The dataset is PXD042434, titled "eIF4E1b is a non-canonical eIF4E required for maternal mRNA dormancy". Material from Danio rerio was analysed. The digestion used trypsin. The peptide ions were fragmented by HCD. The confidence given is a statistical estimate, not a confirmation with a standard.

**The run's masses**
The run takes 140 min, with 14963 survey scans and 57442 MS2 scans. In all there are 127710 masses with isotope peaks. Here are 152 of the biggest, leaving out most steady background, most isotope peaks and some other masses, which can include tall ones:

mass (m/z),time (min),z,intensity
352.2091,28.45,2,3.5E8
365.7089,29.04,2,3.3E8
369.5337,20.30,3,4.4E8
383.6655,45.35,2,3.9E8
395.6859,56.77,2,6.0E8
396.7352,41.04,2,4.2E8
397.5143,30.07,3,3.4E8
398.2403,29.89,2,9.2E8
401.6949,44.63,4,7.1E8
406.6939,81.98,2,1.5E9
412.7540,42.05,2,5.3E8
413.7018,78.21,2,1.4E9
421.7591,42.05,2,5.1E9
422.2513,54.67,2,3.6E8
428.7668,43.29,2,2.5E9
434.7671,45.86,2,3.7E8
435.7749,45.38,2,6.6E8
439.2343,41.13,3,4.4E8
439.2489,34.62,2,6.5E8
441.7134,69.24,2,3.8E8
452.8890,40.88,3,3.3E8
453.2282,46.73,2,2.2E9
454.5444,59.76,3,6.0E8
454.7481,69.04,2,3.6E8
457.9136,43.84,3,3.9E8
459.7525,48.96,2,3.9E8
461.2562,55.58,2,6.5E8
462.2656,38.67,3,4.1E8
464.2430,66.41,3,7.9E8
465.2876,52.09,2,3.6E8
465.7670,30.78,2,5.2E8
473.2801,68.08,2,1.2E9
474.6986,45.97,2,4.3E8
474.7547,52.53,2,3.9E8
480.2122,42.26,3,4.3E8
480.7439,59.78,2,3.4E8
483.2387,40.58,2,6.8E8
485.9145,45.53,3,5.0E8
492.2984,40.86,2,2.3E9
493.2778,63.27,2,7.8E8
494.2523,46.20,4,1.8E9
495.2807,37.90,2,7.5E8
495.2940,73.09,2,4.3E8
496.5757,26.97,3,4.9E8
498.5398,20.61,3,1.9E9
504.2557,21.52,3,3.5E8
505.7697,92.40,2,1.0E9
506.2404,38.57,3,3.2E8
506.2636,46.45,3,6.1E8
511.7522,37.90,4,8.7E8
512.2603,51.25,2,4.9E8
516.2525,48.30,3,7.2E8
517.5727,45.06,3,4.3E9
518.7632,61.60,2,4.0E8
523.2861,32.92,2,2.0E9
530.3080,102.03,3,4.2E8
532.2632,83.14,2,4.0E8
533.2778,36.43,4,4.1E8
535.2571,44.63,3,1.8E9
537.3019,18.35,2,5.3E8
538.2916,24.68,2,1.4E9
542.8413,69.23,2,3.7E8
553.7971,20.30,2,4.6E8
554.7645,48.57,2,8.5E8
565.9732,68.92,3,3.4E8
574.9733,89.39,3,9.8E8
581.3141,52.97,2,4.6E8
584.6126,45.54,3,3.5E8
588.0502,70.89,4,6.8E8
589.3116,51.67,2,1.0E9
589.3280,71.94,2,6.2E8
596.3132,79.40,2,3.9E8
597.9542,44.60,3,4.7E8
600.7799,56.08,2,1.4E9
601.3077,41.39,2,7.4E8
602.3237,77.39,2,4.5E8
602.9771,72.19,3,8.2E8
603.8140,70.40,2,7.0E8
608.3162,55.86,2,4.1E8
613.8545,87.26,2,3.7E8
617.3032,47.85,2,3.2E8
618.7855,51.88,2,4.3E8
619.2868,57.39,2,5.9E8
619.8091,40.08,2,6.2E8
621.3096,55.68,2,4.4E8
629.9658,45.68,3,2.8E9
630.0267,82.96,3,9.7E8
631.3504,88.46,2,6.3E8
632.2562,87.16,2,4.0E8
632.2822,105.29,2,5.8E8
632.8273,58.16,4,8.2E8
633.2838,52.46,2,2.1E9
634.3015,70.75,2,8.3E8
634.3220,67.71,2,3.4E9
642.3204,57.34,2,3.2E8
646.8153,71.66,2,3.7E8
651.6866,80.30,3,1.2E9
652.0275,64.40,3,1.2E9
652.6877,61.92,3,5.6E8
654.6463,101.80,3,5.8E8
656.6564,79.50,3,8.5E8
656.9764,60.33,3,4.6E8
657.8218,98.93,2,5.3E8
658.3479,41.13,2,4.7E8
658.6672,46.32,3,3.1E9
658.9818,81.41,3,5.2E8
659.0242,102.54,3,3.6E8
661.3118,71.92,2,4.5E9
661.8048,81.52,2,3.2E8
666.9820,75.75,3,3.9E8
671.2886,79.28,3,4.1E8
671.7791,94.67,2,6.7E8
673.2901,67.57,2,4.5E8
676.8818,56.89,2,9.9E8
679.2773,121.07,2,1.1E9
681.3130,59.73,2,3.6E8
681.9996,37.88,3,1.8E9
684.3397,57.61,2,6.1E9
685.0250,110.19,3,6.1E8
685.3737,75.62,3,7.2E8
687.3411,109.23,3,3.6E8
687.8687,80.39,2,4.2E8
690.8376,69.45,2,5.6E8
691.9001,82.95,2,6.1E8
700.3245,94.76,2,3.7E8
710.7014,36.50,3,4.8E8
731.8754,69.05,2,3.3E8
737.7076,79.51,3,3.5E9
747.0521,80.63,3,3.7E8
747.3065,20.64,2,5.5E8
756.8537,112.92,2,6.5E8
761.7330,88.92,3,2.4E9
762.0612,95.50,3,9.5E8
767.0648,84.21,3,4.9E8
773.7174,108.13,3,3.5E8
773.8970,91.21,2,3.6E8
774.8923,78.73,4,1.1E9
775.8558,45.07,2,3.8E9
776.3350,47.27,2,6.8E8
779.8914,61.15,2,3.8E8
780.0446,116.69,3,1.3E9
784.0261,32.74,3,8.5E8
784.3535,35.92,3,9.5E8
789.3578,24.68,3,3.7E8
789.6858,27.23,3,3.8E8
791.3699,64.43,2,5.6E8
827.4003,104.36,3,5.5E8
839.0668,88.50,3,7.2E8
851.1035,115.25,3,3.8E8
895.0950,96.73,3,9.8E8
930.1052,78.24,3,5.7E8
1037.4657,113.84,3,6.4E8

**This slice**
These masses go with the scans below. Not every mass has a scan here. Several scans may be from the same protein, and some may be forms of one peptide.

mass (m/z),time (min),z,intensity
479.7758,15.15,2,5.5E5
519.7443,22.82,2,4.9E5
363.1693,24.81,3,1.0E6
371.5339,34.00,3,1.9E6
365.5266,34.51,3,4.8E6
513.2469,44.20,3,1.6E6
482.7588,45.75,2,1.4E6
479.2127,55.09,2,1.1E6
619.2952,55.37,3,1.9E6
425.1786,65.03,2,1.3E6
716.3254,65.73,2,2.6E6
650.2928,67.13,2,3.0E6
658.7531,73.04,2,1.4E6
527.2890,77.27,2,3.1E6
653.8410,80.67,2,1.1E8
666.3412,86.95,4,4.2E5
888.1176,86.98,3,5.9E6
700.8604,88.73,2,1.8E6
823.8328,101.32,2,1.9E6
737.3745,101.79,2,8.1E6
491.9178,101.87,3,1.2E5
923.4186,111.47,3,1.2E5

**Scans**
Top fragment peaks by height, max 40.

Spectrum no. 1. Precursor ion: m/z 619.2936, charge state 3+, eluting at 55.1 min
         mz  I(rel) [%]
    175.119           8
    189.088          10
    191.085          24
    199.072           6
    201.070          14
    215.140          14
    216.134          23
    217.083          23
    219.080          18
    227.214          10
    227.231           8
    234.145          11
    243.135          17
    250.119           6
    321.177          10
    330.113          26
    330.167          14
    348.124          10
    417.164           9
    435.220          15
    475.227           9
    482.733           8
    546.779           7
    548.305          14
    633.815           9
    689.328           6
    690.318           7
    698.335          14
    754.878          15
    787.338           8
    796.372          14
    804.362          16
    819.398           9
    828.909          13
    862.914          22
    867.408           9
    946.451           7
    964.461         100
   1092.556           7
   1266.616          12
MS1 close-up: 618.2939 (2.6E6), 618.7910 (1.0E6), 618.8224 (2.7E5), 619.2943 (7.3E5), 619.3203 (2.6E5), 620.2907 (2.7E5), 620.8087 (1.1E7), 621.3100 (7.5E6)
Candidate sequences:
  MSELESSKPAC[+45.9877]VLNSSK (prob. 90%)
Marked peaks:
189.088: SE-28 internal
191.085: a2
199.072: SE-18 internal
201.070: b2-18
215.140: EL-28 internal
216.134: y2-18
217.083: SE internal
219.080: b2
234.145: y2
243.135: EL internal
321.177: y3
330.113: b3-18
330.167: SEL internal
348.124: b3
417.164: PAC[+45.9877]V internal
435.220: y4
482.733: y9^2
546.779: y10^2
548.305: y5
633.815: y12^2
689.328: y13-18^2
698.335: y13^2
754.878: y14^2
796.372: y7
819.398: y15^2
862.914: y16^2
867.408: y8
946.451: y9-18
964.461: y9
1092.556: y10
1266.616: y12

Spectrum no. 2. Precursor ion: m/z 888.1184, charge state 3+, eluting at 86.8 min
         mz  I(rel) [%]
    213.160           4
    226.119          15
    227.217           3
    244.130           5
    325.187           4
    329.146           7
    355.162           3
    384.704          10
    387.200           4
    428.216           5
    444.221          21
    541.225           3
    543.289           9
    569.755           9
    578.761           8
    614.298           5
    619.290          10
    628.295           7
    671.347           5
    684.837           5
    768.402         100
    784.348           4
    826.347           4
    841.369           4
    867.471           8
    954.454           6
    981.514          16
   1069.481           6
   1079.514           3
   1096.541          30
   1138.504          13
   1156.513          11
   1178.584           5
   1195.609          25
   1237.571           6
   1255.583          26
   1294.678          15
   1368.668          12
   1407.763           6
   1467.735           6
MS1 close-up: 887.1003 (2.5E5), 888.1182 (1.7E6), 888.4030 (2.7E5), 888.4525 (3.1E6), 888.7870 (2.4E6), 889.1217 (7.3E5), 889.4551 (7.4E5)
Candidate sequences:
  DKPQEADGIDSVIVVDNVPQVGPDR (prob. 99%)
Marked peaks:
213.160: VI internal
226.119: b2-18
244.130: b2
325.187: VPQ internal
329.146: QEA internal
355.162: PQE internal
384.704: y7^2
387.200: y3
428.216: VVDN internal
444.221: y4
541.225: PQEAD internal
543.289: y5
569.755: b11-18^2
578.761: b11^2
619.290: b12-18^2
628.295: b12^2
671.347: y6
684.837: b13^2
768.402: y7
784.348: b7
841.369: b8
867.471: y8
954.454: b9
981.514: y9
1069.481: b10
1079.514: y10-17
1096.541: y10
1138.504: b11-18
1156.513: b11
1178.584: y11-17
1195.609: y11
1237.571: b12-18
1255.583: b12
1294.678: y12
1368.668: b13
1407.763: y13
1467.735: b14

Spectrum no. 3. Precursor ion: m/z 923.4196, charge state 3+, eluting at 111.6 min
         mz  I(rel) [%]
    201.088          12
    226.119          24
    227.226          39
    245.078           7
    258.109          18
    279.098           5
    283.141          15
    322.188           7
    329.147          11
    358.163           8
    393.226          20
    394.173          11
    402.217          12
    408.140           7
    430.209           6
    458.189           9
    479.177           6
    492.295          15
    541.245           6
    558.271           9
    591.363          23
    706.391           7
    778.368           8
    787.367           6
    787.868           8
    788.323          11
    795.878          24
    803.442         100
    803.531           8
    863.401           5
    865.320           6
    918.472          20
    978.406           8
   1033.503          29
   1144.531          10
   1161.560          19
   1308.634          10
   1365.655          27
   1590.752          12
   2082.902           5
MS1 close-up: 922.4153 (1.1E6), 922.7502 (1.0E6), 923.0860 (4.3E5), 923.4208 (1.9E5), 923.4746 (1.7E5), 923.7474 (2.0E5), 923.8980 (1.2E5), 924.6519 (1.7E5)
Candidate sequences:
  DAAAEYDELAEPQGFQDDPDVVAFR (prob. 99%)
Marked peaks:
201.088: AE internal
226.119: PQ internal
245.078: DE internal
258.109: b3
279.098: YD internal
283.141: PQG internal
322.188: y2
329.147: b4
358.163: DEL internal
393.226: y3
408.140: EYD internal
430.209: PQGF internal
458.189: b5
479.177: AEYD internal
492.295: y4
558.271: PQGFQ internal
591.363: y5
706.391: y6
787.367: y14-17^2
787.868: y14-17^2 iso1
795.878: y14^2
803.442: y7
865.320: b8
918.472: y8
978.406: b9
1033.503: y9
1144.531: y10-17
1161.560: y10
1308.634: y11
1365.655: y12
1590.752: y14

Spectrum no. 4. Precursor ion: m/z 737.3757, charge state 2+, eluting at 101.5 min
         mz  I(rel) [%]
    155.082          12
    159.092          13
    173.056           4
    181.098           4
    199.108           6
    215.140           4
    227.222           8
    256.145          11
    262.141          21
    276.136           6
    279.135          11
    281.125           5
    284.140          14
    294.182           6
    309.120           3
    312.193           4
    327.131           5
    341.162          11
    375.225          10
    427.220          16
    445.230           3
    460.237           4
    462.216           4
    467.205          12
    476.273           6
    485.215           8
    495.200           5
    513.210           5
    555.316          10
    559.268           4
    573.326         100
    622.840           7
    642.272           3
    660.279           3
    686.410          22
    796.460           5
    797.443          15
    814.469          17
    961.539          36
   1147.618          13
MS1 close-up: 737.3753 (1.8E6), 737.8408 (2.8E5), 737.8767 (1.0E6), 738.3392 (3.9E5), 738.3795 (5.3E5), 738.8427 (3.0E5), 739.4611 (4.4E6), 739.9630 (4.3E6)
Candidate sequences:
  GDGPWFQIPTIDK (prob. 99%)
Marked peaks:
155.082: GP internal
159.092: immonium W
173.056: b2
181.098: PT-18 internal
199.108: PT internal
215.140: TI internal
256.145: PW-28 internal
262.141: y2
276.136: FQ internal
284.140: PW internal
294.182: IPT-18 internal
309.120: b4-18
312.193: IPT internal
327.131: b4
341.162: GPW internal
375.225: y3
427.220: PTID internal
462.216: WFQ internal
476.273: y4
485.215: a5
495.200: b5-18
513.210: b5
555.316: y5-18
559.268: PWFQ internal
573.326: y5
622.840: y10^2
642.272: b6-18
660.279: b6
686.410: y6
796.460: y7-18
797.443: y7-17
814.469: y7
961.539: y8
1147.618: y9

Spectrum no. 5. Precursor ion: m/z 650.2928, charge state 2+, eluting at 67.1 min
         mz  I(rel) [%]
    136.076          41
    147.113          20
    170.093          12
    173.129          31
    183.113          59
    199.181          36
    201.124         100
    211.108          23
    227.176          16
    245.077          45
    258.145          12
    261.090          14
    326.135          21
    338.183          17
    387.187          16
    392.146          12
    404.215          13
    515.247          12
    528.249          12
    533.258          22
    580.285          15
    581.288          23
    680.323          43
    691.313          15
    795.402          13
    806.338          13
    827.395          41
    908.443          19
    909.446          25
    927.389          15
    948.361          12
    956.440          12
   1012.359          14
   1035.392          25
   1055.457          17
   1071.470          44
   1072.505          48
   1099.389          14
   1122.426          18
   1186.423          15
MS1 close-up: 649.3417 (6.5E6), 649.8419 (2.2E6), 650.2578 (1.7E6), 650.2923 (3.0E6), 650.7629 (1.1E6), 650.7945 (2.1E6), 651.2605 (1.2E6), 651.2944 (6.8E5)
Candidate sequences:
  EVDEFFEQEK (prob. 99%)
Marked peaks:
147.113: y1
201.124: a2
211.108: b2-18
258.145: y2-18
326.135: b3-18
387.187: y3-17
392.146: DEF internal
404.215: y3
515.247: y4-18
533.258: y4
680.323: y5
827.395: y6
956.440: y7
1071.470: y8

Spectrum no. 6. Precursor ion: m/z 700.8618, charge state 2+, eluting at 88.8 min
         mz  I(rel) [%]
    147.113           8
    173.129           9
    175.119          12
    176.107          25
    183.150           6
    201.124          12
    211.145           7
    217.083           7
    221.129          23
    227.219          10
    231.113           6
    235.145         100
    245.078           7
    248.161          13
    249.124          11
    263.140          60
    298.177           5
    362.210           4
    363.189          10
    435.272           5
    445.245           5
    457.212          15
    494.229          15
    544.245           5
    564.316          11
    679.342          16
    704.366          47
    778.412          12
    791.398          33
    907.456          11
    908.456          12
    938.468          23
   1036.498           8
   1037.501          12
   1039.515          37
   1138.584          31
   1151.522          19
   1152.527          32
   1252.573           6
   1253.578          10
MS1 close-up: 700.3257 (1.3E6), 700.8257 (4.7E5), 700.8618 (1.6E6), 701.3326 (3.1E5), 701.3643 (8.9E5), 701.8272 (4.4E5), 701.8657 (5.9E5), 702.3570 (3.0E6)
Candidate sequences:
  YVVTFSPLMDTK (prob. 99%)
Marked peaks:
147.113: y1
173.129: VT-28 internal
183.150: PL-28 internal
201.124: VT internal
211.145: PL internal
217.083: DT internal
221.129: TF-28 internal
231.113: TF-18 internal
235.145: a2
248.161: y2
249.124: TF internal
263.140: b2
298.177: SPL internal
362.210: b3
363.189: y3
445.245: b4-18
457.212: PLMD internal
494.229: y4
679.342: b6-18
704.366: y6
791.398: y7
938.468: y8
1039.515: y9
1138.584: y10

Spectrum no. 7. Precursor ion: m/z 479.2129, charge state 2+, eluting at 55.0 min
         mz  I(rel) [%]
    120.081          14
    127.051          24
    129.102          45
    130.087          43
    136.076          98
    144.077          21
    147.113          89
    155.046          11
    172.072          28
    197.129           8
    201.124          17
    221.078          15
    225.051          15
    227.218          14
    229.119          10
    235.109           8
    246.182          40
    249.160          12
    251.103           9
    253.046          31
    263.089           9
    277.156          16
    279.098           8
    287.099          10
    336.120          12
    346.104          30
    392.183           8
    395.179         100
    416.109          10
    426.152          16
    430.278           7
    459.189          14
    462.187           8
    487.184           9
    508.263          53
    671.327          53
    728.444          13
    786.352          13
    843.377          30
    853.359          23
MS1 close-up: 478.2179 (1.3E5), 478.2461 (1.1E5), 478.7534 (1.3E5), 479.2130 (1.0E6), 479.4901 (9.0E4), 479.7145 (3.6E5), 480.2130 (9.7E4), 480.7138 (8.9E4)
Candidate sequences:
  NGDYLC[+45.9877]VK (prob. 90%)
Marked peaks:
129.102: y1-18
130.087: y1-17
136.076: immonium Y
144.077: a2
147.113: y1
155.046: b2-17
172.072: b2
246.182: y2
249.160: YL-28 internal
251.103: DY-28 internal
263.089: LC[+45.9877] internal
277.156: YL internal
279.098: DY internal
287.099: b3
336.120: GDY internal
392.183: DYL internal
395.179: y3
426.152: YLC[+45.9877] internal
508.263: y4
671.327: y5
786.352: y6
843.377: y7

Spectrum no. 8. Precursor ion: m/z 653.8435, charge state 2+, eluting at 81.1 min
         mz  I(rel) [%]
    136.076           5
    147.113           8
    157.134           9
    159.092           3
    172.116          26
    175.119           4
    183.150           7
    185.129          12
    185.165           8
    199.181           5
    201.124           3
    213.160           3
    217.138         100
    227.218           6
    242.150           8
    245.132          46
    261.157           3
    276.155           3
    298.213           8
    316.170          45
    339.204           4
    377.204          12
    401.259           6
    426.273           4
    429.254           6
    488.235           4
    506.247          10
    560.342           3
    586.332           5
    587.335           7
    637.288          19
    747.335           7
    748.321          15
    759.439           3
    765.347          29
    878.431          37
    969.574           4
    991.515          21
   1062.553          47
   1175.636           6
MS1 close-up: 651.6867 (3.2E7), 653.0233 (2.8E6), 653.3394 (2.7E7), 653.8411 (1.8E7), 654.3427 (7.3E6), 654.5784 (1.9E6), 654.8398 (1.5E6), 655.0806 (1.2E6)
Candidate sequences:
  MLALIQMETEK (prob. 99%)
Marked peaks:
147.113: y1
157.134: LA-28 internal
185.129: LA internal
217.138: a2
242.150: IQ internal
245.132: b2
276.155: y2
298.213: LAL internal
316.170: b3
377.204: y3
401.259: a4
426.273: ALIQ internal
429.254: b4
488.235: y4-18
506.247: y4
637.288: y5
747.335: y6-18
748.321: y6-17
765.347: y6
878.431: y7
991.515: y8
1062.553: y9
1175.636: y10

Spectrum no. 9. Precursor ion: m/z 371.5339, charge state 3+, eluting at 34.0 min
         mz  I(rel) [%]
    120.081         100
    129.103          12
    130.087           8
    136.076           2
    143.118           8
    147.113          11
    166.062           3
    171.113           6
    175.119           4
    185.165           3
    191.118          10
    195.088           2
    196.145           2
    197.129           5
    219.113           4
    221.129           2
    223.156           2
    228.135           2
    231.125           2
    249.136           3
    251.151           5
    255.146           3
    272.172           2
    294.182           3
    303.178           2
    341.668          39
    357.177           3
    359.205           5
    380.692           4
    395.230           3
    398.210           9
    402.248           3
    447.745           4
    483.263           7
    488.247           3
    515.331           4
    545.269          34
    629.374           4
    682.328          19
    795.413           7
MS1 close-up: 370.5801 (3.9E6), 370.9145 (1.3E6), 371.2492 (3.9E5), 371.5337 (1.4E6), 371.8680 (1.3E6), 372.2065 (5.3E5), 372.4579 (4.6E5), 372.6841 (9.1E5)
Candidate sequences:
  FAVLHGESPR (prob. 99%)
Marked peaks:
120.081: immonium F
143.118: AV-28 internal
171.113: AV internal
175.119: y1
191.118: a2
195.088: HG internal
219.113: b2
223.156: LH-28 internal
251.151: LH internal
255.146: y2-17
272.172: y2
341.668: y6^2
359.205: y3
398.210: y7^2
447.745: y8^2
483.263: y9^2
488.247: y4
545.269: y5
682.328: y6
795.413: y7

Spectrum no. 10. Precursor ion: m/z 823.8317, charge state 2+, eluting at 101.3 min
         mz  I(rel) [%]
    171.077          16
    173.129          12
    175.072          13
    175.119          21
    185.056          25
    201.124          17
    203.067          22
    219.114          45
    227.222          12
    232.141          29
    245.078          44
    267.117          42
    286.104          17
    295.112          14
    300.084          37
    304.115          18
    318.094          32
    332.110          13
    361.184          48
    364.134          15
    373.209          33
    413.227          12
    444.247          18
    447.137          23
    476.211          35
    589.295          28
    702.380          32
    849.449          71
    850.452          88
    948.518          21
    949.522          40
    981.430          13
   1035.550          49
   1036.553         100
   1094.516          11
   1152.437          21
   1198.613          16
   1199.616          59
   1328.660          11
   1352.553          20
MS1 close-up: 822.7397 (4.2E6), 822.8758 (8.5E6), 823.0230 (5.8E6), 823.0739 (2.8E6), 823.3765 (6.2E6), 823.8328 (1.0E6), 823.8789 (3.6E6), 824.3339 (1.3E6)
Candidate sequences:
  YMSIC[+45.9877]DEWEAPEK (prob. 90%)
Marked peaks:
267.117: a2
295.112: b2
364.134: b3-18
373.209: y3
444.247: y4
1152.437: y9
1352.553: y11

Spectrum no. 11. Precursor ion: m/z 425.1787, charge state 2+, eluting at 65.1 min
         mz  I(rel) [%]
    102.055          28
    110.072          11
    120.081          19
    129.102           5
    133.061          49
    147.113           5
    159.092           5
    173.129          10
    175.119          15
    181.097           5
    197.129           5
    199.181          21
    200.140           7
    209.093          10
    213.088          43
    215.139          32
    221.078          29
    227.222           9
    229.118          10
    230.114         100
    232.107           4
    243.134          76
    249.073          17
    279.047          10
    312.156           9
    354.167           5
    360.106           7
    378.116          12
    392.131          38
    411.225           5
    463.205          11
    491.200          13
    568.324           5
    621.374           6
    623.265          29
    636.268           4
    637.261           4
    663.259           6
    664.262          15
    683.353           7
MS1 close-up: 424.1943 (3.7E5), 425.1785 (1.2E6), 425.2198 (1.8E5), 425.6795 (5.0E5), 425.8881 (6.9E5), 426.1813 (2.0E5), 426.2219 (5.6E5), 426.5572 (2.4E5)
Candidate sequences: unidentified

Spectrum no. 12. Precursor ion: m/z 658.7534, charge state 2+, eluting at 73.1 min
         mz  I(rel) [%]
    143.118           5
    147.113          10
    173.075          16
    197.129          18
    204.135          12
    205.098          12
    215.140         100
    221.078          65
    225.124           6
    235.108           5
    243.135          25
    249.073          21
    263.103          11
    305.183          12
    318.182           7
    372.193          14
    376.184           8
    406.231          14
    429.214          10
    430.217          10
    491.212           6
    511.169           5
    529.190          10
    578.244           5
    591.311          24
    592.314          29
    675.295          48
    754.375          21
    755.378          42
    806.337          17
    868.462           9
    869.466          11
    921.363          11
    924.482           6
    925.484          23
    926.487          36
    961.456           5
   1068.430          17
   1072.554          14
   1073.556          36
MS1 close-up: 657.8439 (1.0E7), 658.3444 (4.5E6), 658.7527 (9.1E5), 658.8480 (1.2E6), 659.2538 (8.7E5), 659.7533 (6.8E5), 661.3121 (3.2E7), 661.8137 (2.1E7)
Candidate sequences:
  C[+45.9877]VFDMPSDNDK (prob. 90%)
Marked peaks:
147.113: y1
221.078: a2
249.073: b2
376.184: y3
491.212: y4
511.169: b4
529.190: PSDND internal
578.244: y5
675.295: y6
806.337: y7
921.363: y8
1068.430: y9
Likely interfering peptide: EIFGLYGQTTGK, charge 2, m/z 657.34; its peaks: y2 204.135, b2 243.135, y3 305.183, y4 406.231, y6 591.311, y7 754.375, y9 924.482

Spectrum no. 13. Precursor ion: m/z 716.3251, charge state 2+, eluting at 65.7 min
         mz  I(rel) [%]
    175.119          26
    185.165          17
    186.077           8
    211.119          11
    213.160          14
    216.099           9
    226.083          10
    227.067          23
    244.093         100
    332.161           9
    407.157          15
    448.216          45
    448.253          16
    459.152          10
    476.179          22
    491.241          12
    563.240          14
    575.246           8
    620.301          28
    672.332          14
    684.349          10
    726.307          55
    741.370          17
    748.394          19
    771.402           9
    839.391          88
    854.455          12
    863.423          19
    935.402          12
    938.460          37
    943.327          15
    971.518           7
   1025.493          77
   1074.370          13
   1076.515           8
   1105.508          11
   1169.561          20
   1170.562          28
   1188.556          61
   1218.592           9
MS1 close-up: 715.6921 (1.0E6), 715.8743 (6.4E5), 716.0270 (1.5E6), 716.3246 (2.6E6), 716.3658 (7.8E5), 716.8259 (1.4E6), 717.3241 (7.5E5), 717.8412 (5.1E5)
Candidate sequences:
  DQYSVIYDSGER (prob. 99%)
Marked peaks:
175.119: y1
185.165: VI-28 internal
213.160: VI internal
216.099: a2
226.083: b2-18
227.067: b2-17
244.093: b2
407.157: b3
448.216: y4
476.179: b4-18
563.240: y5
575.246: b5-18
726.307: y6
839.391: y7
938.460: y8
1025.493: y9
1188.556: y10
Likely interfering peptide: ARPFPDGLAEDIDKGDVSSR, charge 3, m/z 715.69; its peaks: y4 448.253, y6 620.301, b6 684.349, b7 741.370, y7 748.394, b8 854.455, y8 863.423, b11 1169.561

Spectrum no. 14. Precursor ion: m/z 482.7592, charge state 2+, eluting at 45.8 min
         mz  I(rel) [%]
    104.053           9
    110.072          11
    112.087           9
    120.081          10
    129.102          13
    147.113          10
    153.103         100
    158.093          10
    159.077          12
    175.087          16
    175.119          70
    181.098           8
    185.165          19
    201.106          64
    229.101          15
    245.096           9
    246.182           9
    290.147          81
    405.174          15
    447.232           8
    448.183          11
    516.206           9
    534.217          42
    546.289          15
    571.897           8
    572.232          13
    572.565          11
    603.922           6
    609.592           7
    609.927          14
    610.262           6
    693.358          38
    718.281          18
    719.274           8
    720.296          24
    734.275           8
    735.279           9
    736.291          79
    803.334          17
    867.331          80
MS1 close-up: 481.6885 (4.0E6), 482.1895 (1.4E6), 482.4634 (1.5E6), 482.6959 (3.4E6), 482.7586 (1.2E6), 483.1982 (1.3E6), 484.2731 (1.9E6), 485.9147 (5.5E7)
Candidate sequences:
  TGIFANDVK (prob. 90%)
Marked peaks:
120.081: immonium F
129.102: y1-18
147.113: y1
159.077: b2
246.182: y2
546.289: y5
693.358: y6

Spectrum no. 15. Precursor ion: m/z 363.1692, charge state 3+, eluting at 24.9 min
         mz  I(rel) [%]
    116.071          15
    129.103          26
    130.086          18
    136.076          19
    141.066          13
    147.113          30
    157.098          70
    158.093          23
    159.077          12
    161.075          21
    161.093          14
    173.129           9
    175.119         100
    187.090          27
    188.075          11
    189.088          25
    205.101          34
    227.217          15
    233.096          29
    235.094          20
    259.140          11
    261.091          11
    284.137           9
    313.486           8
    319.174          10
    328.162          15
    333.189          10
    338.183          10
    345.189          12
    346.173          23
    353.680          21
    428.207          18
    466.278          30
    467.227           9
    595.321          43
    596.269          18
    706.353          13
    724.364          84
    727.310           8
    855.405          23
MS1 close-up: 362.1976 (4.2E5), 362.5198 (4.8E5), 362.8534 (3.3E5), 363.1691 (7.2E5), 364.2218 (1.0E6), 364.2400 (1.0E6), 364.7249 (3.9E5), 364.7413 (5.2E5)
Candidate sequences:
  TMMEEYRK (prob. 99%)
Marked peaks:
129.103: y1-18
130.086: y1-17
136.076: immonium Y
147.113: y1
205.101: a2
233.096: b2
353.680: y5-18^2
428.207: y6^2
466.278: y3
595.321: y4
706.353: y5-18
724.364: y5
855.405: y6

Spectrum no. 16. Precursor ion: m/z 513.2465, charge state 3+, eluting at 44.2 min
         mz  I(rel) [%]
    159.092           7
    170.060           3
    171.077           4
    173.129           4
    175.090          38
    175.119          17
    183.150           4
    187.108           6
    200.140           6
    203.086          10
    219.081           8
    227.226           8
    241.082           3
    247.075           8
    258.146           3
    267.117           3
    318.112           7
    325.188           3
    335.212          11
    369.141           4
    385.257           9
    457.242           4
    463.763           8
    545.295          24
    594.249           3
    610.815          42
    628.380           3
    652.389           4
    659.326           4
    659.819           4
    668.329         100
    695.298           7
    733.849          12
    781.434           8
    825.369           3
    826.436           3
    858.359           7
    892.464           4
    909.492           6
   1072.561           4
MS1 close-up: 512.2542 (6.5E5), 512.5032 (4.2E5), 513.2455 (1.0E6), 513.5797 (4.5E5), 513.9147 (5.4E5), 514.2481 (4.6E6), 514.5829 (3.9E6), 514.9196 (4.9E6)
Candidate sequences:
  AMDMYQEQRPLR (prob. 99%)
Marked peaks:
175.090: a2
175.119: y1
203.086: b2
219.081: MD-28 internal
247.075: MD internal
318.112: b3
335.212: y5^2
385.257: y3
463.763: y7^2
545.295: y8^2
610.815: y9^2
652.389: y5-17
659.326: y10-18^2
659.819: y10-17^2
668.329: y10^2
733.849: y11^2
781.434: y6-17
909.492: y7-17
1072.561: y8-17

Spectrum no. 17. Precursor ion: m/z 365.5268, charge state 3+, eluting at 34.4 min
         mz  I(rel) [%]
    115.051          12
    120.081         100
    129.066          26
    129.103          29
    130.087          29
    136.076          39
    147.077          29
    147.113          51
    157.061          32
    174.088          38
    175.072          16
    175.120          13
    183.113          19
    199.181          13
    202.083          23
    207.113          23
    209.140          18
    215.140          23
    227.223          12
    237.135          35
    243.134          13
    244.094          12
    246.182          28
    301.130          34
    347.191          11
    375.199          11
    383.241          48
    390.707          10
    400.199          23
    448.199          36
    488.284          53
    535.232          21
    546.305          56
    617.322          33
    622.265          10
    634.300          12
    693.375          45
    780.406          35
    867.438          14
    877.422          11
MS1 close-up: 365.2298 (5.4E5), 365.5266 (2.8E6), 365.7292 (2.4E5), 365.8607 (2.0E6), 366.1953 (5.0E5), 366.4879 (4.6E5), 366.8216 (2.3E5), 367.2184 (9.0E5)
Candidate sequences:
  INSSFYHVK (prob. 99%)
Marked peaks:
120.081: immonium F
129.103: y1-18
130.087: y1-17
136.076: immonium Y
147.077: SS-28 internal
147.113: y1
157.061: SS-18 internal
174.088: NS-28 internal
175.072: SS internal
202.083: NS internal
209.140: HV-28 internal
237.135: HV internal
246.182: y2
301.130: YH internal
347.191: y5^2
383.241: y3
390.707: y6^2
400.199: YHV internal
448.199: FYH internal
535.232: SFYH internal
546.305: y4
693.375: y5
780.406: y6
867.438: y7

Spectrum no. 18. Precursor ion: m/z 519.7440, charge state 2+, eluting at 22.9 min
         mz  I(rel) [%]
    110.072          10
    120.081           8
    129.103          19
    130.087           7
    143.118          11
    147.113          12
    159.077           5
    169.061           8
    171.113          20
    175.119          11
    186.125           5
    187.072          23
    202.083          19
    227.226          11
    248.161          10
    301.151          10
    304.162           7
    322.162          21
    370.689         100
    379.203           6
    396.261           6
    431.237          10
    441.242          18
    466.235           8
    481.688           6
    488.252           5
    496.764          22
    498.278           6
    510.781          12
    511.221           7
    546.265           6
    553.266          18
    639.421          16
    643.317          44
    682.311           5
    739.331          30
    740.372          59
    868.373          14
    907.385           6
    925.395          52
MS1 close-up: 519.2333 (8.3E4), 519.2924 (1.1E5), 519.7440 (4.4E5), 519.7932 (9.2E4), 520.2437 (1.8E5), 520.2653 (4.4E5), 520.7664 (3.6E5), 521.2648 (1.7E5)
Candidate sequences:
  LGEGESSMTK (prob. 99%)
Marked peaks:
129.103: y1-18
130.087: y1-17
143.118: a2
147.113: y1
171.113: b2
248.161: y2
379.203: y3
466.235: y4
553.266: y5
682.311: y6
739.331: y7
868.373: y8
907.385: y9-18
925.395: y9
Likely interfering peptide: EGIPPDQQR, charge 2, m/z 520.26; its peaks: y1 175.119, b2 187.072, y3 431.237, y4 546.265, y5 643.317, y6 740.372

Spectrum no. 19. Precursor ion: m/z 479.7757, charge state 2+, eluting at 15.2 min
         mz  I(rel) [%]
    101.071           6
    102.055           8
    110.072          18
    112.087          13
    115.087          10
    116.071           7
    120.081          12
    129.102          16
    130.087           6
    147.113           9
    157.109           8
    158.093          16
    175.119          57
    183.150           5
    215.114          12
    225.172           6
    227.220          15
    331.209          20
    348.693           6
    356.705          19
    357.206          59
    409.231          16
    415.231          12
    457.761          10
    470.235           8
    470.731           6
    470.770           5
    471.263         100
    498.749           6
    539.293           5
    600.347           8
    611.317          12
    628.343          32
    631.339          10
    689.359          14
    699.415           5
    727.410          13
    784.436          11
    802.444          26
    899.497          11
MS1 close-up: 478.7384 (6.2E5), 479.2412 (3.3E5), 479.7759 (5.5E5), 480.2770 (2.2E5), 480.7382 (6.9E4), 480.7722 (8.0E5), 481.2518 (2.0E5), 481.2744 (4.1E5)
Candidate sequences:
  RLQTEVGR (prob. 99%)
Marked peaks:
101.071: immonium Q
102.055: immonium E
112.087: immonium R-17
157.109: y1-18
158.093: y1-17
175.119: y1
215.114: y2-17
331.209: y3
470.770: p-18^2
471.263: p-17^2
600.347: a5
611.317: b5-17
628.343: b5
689.359: y6
699.415: a6
727.410: b6
784.436: b7
802.444: y7

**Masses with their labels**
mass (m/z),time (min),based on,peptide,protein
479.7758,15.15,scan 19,RLQTEVGR,vapa
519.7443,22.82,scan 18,LGEGESSMTK,snx5
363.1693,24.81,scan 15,TMMEEYRK,eif3ba
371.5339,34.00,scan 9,FAVLHGESPR,eif3ba
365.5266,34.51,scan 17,INSSFYHVK,eif3ba
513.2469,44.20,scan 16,AMDMYQEQRPLR,eif3ba
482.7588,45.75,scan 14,TGIFANDVK,eif3ba
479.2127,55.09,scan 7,NGDYLC[+45.9877]VK,eif3ba
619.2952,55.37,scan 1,MSELESSKPAC[+45.9877]VLNSSK,vapa
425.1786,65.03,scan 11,not assigned,-
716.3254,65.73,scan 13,DQYSVIYDSGER,eif3ba
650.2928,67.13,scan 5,EVDEFFEQEK,snx5
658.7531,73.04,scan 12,C[+45.9877]VFDMPSDNDK,vapa
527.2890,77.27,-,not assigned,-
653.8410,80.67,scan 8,MLALIQMETEK,ndufb5
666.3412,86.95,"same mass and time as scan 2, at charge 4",DKPQEADGIDSVIVVDNVPQVGPDR,eif3ba
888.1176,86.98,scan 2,DKPQEADGIDSVIVVDNVPQVGPDR,eif3ba
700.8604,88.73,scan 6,YVVTFSPLMDTK,eif3ba
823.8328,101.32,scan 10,YMSIC[+45.9877]DEWEAPEK,eif3ba
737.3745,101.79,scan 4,GDGPWFQIPTIDK,ndufb5
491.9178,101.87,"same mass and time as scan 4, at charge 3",GDGPWFQIPTIDK,ndufb5
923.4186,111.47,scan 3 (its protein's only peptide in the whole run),DAAAEYDELAEPQGFQDDPDVVAFR,dctn4 (rests on one peptide)

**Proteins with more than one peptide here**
- Scans 1, 12 and 19: 3 peptides of Vesicle-associated membrane protein-associated protein A (vapa, A0AC36K3U2). These scans cover residues 121-148 and 176-183 of its 246 residues.
- Scans 2, 6, 7, 9, 10, 13, 14, 15, 16 and 17: 10 peptides of Eukaryotic translation initiation factor 3 subunit B (eif3ba, X1WET9). These scans cover residues 43-67, 140-152, 172-192, 255-266, 390-397, 445-463, 620-627 and 632-643 of its 681 residues.
- Scans 4 and 8: 2 peptides of NADH dehydrogenase [ubiquinone] 1 beta subcomplex subunit 5, mitochondrial isoform X1 (ndufb5, A0AC58JSR1). These scans cover residues 186-196 and 214-226 of its 239 residues.
- Scans 5 and 18: 2 peptides of Sorting nexin (snx5, Q803H8). These scans cover residues 104-113 and 199-208 of its 399 residues.